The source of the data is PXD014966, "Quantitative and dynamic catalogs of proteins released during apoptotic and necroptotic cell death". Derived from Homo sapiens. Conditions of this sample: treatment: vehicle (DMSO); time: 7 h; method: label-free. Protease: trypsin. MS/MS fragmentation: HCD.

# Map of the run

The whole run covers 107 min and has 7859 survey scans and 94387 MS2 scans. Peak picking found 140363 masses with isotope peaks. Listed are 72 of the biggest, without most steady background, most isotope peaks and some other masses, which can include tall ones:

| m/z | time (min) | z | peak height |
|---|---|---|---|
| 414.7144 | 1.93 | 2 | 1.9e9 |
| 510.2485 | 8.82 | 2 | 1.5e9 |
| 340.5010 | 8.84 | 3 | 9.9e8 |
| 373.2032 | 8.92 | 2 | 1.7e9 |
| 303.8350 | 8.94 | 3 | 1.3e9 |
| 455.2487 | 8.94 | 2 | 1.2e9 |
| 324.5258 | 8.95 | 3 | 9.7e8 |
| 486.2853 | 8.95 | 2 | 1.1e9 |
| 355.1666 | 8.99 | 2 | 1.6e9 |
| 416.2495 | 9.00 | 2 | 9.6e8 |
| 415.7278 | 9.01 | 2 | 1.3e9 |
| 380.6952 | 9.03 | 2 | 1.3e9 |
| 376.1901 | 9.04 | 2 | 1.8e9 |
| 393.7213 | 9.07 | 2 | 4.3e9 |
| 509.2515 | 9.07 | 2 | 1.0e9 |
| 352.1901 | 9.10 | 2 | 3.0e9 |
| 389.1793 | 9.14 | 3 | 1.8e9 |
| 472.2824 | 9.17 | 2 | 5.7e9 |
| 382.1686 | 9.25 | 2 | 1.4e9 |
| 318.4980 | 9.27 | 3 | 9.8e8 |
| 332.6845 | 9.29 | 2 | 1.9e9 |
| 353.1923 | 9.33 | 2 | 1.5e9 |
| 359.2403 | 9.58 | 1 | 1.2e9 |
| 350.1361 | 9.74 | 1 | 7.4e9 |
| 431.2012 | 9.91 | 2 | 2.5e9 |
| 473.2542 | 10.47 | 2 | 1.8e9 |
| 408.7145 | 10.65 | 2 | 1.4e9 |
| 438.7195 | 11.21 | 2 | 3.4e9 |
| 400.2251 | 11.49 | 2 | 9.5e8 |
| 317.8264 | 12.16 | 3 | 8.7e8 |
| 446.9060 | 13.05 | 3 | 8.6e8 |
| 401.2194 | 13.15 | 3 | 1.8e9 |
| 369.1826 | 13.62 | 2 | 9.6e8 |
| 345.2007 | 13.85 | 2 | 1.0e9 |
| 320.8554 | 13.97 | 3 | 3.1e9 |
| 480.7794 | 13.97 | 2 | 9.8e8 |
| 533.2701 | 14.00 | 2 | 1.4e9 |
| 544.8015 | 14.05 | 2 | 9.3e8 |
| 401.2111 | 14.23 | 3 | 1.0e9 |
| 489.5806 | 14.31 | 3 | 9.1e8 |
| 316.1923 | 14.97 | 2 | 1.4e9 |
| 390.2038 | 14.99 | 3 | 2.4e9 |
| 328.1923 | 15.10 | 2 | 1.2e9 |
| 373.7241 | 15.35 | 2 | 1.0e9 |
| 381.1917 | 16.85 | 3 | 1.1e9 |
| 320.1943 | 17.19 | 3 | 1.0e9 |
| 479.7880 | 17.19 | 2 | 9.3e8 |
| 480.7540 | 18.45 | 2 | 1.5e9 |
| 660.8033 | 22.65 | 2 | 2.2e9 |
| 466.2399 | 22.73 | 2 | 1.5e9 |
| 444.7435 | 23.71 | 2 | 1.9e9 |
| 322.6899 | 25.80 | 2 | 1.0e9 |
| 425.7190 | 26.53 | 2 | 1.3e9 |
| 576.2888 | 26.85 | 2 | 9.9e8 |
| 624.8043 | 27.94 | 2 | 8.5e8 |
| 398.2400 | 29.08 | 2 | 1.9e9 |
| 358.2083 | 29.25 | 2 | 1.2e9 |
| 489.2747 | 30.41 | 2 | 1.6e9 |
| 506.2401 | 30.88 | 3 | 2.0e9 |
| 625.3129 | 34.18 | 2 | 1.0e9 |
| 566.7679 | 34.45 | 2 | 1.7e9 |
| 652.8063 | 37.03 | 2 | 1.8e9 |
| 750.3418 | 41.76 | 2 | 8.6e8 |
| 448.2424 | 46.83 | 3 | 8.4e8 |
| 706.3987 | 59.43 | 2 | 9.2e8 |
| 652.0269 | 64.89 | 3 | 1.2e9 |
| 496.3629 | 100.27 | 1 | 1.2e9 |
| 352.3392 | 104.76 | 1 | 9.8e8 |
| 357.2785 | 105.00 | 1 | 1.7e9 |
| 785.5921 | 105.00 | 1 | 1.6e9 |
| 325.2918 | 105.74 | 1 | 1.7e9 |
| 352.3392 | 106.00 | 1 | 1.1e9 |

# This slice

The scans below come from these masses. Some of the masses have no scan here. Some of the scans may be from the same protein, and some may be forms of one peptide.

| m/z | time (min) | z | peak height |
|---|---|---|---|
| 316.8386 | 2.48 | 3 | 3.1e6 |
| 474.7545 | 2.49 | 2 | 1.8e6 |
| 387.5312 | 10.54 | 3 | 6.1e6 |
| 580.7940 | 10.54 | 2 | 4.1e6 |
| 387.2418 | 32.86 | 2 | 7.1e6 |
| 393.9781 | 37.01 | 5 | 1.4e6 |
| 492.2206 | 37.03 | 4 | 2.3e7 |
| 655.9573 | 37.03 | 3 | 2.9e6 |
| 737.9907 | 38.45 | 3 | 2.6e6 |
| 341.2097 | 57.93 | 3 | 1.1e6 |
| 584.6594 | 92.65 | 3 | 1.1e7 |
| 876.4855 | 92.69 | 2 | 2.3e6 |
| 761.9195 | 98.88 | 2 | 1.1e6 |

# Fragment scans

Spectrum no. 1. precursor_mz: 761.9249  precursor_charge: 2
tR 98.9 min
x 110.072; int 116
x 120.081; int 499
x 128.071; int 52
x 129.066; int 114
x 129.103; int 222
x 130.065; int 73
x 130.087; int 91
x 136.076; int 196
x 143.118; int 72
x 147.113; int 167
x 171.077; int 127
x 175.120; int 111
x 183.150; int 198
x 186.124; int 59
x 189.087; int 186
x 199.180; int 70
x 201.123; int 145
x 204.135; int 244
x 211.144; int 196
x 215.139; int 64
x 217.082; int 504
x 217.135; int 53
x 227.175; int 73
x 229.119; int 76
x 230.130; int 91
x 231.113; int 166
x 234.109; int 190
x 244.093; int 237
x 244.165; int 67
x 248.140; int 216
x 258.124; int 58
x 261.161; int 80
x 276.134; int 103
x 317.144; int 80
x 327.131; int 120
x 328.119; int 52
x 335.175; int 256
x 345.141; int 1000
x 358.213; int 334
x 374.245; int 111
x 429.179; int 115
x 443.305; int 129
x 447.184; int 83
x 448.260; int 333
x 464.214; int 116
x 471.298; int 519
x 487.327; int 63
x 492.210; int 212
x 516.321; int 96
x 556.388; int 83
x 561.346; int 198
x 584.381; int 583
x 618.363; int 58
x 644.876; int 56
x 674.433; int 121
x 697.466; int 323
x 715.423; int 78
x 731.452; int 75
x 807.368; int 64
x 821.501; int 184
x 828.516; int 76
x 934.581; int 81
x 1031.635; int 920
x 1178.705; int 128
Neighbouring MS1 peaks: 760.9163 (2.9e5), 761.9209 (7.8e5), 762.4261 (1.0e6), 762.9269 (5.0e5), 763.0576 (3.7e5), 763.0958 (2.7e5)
Sequence: TDQFPLFLIIMGK, 0.90
Fragment matches: 120.081 (imm(F)), 129.103 (y1-H2O), 130.087 (y1-NH3), 147.113 (y1), 183.150 (int(PL-CO)), 186.124 (y2-H2O), 189.087 (a2), 199.180 (int(LI-CO)), 204.135 (y2), 211.144 (int(PL)), 217.082 (b2), 227.175 (int(LI)), 244.093 (int(DQ)), 248.140 (int(QF-CO)), 261.161 (int(LF)), 276.134 (int(QF)), 317.144 (a3), 327.131 (b3-H2O), 328.119 (b3-NH3), 335.175 (y3), 345.141 (b3), 358.213 (int(FPL)), 374.245 (int(LFL)), 448.260 (y4), 464.214 (a4), 471.298 (int(PLFL)), 487.327 (int(LFLI)), 492.210 (b4), 516.321 (y9^2), 561.346 (y5), 584.381 (int(PLFLI)), 674.433 (y6), 697.466 (int(PLFLII)), 821.501 (y7), 934.581 (y8), 1031.635 (y9), 1178.705 (y10)

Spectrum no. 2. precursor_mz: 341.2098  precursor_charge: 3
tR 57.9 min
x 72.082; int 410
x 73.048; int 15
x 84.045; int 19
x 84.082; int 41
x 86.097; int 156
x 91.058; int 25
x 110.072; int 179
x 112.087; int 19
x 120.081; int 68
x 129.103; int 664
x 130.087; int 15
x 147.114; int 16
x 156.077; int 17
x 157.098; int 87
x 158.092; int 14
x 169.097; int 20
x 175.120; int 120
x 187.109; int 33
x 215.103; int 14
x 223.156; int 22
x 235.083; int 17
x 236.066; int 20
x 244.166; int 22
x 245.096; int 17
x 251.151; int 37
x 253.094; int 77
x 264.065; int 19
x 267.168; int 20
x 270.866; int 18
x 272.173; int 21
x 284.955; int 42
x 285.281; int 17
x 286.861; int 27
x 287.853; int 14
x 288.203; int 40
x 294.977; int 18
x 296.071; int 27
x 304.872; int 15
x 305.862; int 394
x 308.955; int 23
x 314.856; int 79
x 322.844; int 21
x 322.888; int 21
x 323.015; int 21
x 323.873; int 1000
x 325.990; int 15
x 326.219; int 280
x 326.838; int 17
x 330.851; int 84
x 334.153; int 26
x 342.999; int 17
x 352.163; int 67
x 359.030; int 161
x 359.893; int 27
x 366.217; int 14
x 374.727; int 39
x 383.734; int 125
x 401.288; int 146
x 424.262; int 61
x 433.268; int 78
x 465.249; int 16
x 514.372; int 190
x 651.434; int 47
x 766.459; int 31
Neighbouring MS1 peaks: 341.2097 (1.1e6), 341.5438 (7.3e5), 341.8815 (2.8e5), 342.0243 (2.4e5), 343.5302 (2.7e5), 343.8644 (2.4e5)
Sequence: GVVDHLLLR, 0.99
Fragment matches: 72.082 (imm(V)), 86.097 (imm(L/I)), 110.072 (imm(H)), 112.087 (imm(R-NH3)), 129.103 (a2), 157.098 (b2), 158.092 (y1-NH3), 175.120 (y1), 187.109 (int(VD-CO)), 215.103 (int(VD)), 223.156 (int(HL-CO)), 251.151 (int(HL)), 253.094 (int(DH)), 288.203 (y2), 326.219 (y5^2), 352.163 (int(VDH)), 374.727 (y6-H2O^2), 383.734 (y6^2), 401.288 (y3), 433.268 (y7^2), 465.249 (int(VDHL)), 514.372 (y4), 651.434 (y5), 766.459 (y6)

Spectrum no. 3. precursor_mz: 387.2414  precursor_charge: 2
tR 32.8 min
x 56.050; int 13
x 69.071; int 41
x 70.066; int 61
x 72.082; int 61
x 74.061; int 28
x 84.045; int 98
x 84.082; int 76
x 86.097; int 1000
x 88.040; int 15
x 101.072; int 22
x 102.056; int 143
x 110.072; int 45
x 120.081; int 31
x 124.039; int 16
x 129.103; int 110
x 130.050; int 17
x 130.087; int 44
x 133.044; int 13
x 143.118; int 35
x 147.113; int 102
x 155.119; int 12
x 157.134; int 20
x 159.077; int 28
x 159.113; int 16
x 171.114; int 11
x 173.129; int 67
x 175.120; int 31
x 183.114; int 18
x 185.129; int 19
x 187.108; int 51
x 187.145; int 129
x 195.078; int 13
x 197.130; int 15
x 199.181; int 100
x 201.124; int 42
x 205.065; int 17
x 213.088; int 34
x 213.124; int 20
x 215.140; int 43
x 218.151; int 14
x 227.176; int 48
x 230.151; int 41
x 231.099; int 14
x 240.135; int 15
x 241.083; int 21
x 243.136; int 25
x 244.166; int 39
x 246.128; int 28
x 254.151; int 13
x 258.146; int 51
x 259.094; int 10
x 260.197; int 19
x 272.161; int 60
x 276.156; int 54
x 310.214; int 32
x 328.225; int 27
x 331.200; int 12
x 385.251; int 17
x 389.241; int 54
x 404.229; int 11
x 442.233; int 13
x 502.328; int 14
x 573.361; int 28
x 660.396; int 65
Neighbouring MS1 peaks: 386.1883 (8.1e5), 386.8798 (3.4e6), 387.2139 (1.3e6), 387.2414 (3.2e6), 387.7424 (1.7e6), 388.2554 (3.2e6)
Sequence: ISAIIEK, 0.98
Fragment matches: 84.045 (imm(E-H2O)), 84.082 (imm(K-NH3)), 86.097 (imm(L/I)), 102.056 (imm(E)), 129.103 (y1-H2O), 130.087 (y1-NH3), 147.113 (y1), 157.134 (int(AI-CO)), 159.077 (int(SA)), 173.129 (a2), 183.114 (b2-H2O), 185.129 (int(AI)), 199.181 (int(II-CO)), 201.124 (b2), 215.140 (int(IE-CO)), 227.176 (int(II)), 243.136 (int(IE)), 244.166 (a3), 254.151 (b3-H2O), 258.146 (y2-H2O), 272.161 (b3), 276.156 (y2), 389.241 (y3), 502.328 (y4), 573.361 (y5), 660.396 (y6)

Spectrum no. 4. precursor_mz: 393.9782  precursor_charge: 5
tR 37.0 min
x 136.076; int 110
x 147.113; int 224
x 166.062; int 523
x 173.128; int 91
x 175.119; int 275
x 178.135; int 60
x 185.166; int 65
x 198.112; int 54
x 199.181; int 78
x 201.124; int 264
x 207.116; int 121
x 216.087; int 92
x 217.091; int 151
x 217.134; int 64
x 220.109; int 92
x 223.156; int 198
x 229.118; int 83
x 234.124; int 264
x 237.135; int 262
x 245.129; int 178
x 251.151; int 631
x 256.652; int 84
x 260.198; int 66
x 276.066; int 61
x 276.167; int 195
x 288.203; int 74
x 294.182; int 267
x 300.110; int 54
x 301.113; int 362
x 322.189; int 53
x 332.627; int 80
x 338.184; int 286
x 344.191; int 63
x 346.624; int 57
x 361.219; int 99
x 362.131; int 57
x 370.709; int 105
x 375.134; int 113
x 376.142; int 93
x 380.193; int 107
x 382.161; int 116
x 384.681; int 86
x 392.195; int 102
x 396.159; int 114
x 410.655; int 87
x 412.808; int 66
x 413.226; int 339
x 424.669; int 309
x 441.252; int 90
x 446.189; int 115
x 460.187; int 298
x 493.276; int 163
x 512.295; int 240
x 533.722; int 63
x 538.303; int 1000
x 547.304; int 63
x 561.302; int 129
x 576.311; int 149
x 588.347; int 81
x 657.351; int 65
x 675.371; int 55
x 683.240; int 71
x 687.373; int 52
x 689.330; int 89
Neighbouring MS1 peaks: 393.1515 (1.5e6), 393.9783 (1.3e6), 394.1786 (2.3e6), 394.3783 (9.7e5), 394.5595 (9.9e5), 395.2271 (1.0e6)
Sequence: VHC[Carbamidomethyl]C[Carbamidomethyl]PHGAFC[Carbamidomethyl]DLVHTR, 0.99
Fragment matches: 175.119 (y1), 198.112 (y3-H2O^2), 207.116 (y3^2), 237.135 (b2), 256.652 (y4^2), 276.167 (y2), 338.184 (int(VHT)), 370.709 (y6^2), 396.159 (b6^2), 413.226 (y3), 424.669 (b7^2), 460.187 (b8^2), 512.295 (y4), 533.722 (b9^2)

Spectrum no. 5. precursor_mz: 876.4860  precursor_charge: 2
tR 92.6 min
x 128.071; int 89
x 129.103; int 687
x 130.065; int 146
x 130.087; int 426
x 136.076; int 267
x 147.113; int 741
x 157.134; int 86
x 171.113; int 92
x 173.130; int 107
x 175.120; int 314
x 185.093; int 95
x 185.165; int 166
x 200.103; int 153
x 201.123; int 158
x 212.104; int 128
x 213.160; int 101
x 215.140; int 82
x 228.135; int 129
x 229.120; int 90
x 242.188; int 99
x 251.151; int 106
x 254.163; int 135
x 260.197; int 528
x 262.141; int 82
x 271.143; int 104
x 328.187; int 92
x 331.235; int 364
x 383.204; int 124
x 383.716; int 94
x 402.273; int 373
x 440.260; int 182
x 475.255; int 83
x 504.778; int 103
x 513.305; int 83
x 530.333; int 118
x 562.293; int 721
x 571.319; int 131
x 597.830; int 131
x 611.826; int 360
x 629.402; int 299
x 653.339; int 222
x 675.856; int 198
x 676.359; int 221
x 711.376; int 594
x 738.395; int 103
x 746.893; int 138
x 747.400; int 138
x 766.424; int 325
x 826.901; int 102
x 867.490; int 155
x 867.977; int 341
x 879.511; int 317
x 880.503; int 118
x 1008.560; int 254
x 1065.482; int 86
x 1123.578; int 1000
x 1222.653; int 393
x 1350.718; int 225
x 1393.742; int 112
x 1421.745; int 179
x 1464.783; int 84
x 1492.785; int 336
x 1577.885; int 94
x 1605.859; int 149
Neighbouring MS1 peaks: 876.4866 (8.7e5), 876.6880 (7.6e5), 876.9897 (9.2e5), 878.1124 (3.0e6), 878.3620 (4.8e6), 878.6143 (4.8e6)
Sequence: RPEAAQLLEDVQAALK, 0.99
Fragment matches: 129.103 (y1-H2O), 130.087 (y1-NH3), 147.113 (y1), 200.103 (int(AQ)), 228.135 (int(VQ)), 242.188 (y2-H2O), 254.163 (b2), 260.197 (y2), 271.143 (int(AAQ)), 331.235 (y3), 383.204 (b3), 402.273 (y4), 440.260 (b8^2), 504.778 (b9^2), 513.305 (y5-NH3), 530.333 (y5), 562.293 (b10^2), 611.826 (b11^2), 629.402 (y6), 653.339 (b6), 675.856 (b12^2), 676.359 (b12^2 iso1), 711.376 (b13^2), 746.893 (b14^2), 747.400 (b14^2 iso1), 766.424 (b7), 867.490 (parent-H2O^2), 867.977 (parent-NH3^2), 879.511 (b8), 1008.560 (b9), 1123.578 (b10), 1222.653 (b11), 1350.718 (b12), 1393.742 (a13), 1421.745 (b13), 1464.783 (a14), 1492.785 (b14), 1605.859 (b15)

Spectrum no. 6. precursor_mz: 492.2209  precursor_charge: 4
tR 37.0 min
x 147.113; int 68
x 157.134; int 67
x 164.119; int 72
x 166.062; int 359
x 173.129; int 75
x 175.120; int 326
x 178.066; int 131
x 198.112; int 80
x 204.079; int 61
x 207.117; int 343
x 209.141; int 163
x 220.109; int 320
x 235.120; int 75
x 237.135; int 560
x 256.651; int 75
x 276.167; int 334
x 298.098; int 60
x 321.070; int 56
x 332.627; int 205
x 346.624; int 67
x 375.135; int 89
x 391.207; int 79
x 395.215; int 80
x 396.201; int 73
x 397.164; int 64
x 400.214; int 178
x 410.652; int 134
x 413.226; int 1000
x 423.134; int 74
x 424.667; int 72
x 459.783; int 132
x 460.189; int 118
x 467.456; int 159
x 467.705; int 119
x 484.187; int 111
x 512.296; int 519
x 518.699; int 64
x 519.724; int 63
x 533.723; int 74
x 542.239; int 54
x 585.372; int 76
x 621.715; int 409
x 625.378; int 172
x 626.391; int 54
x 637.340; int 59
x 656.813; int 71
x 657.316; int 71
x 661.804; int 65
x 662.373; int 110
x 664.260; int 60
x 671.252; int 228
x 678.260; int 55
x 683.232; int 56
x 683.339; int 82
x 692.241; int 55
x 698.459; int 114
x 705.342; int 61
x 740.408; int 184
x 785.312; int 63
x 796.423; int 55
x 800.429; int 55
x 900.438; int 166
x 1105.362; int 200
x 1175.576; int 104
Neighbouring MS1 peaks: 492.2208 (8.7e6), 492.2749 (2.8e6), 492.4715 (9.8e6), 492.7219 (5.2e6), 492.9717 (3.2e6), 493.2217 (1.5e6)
Same neutral mass as scan 4, at another charge and at about the same time. Recurring here: that scan's b8^2, b9^2, y1, y2, y3, y3^2, y4 and y4^2.
Sequence: VHC[Carbamidomethyl]C[Carbamidomethyl]PHGAFC[Carbamidomethyl]DLVHTR, 0.99
Fragment matches: 175.120 (y1), 198.112 (y3-H2O^2), 207.117 (y3^2), 209.141 (a2), 235.120 (int(PH)), 237.135 (b2), 256.651 (y4^2), 276.167 (y2), 298.098 (int(HC[Carbamidomethyl])), 321.070 (int(C[Carbamidomethyl]C[Carbamidomethyl])), 395.215 (y3-H2O), 396.201 (y3-NH3), 397.164 (b3), 413.226 (y3), 423.134 (int(FC[Carbamidomethyl]D)), 424.667 (b7^2), 460.189 (b8^2), 467.456 (y15^4), 467.705 (y15^4 iso1), 512.296 (y4), 533.723 (b9^2), 625.378 (y5), 656.813 (y11^2), 657.316 (y11^2 iso1), 671.252 (b11^2), 705.342 (y12^2), 740.408 (y6), 900.438 (y7), 1175.576 (y10)

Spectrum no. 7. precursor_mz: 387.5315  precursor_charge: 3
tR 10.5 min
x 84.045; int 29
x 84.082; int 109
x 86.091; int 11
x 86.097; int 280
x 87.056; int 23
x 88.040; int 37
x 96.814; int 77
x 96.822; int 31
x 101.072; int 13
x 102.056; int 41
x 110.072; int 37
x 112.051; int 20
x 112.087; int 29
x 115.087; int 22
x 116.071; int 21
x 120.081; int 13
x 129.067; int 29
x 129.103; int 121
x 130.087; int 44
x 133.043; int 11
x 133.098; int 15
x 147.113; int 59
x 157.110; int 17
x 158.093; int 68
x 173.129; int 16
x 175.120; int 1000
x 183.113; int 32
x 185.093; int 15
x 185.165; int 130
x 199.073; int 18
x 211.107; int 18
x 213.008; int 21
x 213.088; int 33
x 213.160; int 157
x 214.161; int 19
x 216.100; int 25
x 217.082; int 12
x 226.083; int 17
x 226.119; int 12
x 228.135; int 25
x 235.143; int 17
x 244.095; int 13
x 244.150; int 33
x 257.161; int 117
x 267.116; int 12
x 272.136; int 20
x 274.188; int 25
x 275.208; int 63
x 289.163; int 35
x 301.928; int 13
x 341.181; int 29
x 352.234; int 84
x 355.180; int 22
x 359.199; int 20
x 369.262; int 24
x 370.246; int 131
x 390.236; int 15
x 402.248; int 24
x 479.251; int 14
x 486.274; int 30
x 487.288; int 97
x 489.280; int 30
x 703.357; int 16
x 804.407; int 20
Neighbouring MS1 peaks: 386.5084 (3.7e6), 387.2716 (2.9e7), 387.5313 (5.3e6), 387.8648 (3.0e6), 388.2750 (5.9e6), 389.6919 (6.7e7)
Sequence: LNETTDPDKK, 0.99
Fragment matches: 84.045 (imm(E-H2O)), 84.082 (imm(K-NH3)), 86.097 (imm(L/I)), 87.056 (imm(N)), 88.040 (imm(D)), 102.056 (imm(E)), 129.103 (y1-H2O), 130.087 (y1-NH3), 147.113 (y1), 211.107 (b2-NH3), 228.135 (b2), 235.143 (y4-H2O^2), 244.150 (y4^2), 275.208 (y2), 390.236 (y3), 487.288 (y4), 703.357 (y6), 804.407 (y7)

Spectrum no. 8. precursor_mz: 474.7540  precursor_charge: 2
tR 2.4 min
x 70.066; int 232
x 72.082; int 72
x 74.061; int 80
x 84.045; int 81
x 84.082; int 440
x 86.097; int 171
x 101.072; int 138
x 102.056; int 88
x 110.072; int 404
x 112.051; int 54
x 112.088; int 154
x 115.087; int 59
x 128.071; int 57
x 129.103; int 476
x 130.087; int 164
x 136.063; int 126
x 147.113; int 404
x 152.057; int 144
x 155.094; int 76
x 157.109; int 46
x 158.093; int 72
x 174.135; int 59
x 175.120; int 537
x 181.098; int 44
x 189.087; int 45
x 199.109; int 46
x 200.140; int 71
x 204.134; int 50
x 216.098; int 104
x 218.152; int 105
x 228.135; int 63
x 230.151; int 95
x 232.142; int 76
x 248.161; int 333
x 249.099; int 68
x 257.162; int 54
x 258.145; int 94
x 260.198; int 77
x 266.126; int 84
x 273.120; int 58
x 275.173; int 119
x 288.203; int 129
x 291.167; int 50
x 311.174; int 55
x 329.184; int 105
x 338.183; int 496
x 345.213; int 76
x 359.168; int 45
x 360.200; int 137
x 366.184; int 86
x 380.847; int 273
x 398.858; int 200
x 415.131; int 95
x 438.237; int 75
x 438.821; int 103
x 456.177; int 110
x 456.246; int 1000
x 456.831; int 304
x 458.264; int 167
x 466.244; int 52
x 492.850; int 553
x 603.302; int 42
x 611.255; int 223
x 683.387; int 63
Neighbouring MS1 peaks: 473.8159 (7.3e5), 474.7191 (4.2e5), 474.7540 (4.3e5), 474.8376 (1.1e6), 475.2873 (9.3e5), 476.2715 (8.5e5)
Sequence: HQSHLQAK, 0.98
Fragment matches: 84.045 (imm(Q-NH3)), 84.082 (imm(K-NH3)), 86.097 (imm(L/I)), 101.072 (imm(Q)), 110.072 (imm(H)), 129.103 (y1-H2O), 130.087 (y1-NH3), 147.113 (y1), 200.140 (y2-H2O), 218.152 (y2), 230.151 (y4^2), 249.099 (b2-NH3), 266.126 (b2), 329.184 (y3-NH3), 366.184 (b6^2), 466.244 (parent-NH3^2), 603.302 (b5), 683.387 (y6)

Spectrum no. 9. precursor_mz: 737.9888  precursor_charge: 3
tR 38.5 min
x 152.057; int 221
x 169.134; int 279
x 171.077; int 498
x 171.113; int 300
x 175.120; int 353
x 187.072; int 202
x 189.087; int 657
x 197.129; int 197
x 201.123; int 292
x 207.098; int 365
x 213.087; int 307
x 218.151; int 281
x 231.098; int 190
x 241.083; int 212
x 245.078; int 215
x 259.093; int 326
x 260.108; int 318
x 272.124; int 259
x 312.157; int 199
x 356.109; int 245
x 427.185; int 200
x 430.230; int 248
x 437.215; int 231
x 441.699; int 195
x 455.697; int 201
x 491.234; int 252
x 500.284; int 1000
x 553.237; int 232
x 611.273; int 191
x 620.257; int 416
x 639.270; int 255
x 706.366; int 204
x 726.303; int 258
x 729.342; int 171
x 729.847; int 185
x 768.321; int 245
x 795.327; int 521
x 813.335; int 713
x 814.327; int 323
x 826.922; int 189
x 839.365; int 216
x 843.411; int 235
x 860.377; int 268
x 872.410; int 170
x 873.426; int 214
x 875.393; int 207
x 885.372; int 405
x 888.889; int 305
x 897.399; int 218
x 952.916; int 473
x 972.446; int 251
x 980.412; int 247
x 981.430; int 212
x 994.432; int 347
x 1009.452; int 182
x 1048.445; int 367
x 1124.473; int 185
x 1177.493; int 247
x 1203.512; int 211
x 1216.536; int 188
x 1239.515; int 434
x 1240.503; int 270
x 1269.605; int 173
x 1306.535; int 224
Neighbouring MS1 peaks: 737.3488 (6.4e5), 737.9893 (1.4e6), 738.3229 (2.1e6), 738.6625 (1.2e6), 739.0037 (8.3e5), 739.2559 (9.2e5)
Sequence: VC[Carbamidomethyl]NQHSSPVDDIESHAQTST, 0.99
Fragment matches: 189.087 (y2-H2O), 207.098 (y2), 260.108 (b2), 272.124 (int(SSP)), 312.157 (int(PVD)), 427.185 (int(PVDD)), 455.697 (b8^2), 611.273 (a5), 620.257 (b11^2), 639.270 (b5), 726.303 (b6), 795.327 (b7-H2O), 813.335 (b7), 860.377 (y8), 888.889 (b16^2), 952.916 (b17^2), 994.432 (b18-H2O^2), 1009.452 (b9), 1048.445 (y19-NH3^2), 1124.473 (b10), 1203.512 (y11), 1239.515 (b11)

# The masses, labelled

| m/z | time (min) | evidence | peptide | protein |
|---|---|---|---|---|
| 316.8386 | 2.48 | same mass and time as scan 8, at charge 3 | HQSHLQAK | MRPS9 |
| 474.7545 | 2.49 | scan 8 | HQSHLQAK | MRPS9 |
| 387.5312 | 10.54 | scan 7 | LNETTDPDKK | CARS1 |
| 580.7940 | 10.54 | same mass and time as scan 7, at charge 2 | LNETTDPDKK | CARS1 |
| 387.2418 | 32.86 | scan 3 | ISAIIEK | IK (or a close relative) |
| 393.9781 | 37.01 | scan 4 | VHC[Carbamidomethyl]C[Carbamidomethyl]PHGAFC[Carbamidomethyl]DLVHTR | GRN |
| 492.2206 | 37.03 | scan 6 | VHC[Carbamidomethyl]C[Carbamidomethyl]PHGAFC[Carbamidomethyl]DLVHTR | GRN |
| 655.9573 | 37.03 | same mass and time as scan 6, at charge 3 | VHC[Carbamidomethyl]C[Carbamidomethyl]PHGAFC[Carbamidomethyl]DLVHTR | GRN |
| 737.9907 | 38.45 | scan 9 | VC[Carbamidomethyl]NQHSSPVDDIESHAQTST | PITPNC1 |
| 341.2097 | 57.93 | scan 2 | GVVDHLLLR | CGAS |
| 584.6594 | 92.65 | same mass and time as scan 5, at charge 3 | RPEAAQLLEDVQAALK | CARS1 |
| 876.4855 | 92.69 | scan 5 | RPEAAQLLEDVQAALK | CARS1 |
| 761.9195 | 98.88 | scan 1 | TDQFPLFLIIMGK | FAF1 |

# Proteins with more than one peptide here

- Scans 5 and 7: 2 peptides of Cysteine--tRNA ligase, cytoplasmic (CARS1, P49589). These scans cover residues 119-134 and 140-149 of its 748 residues.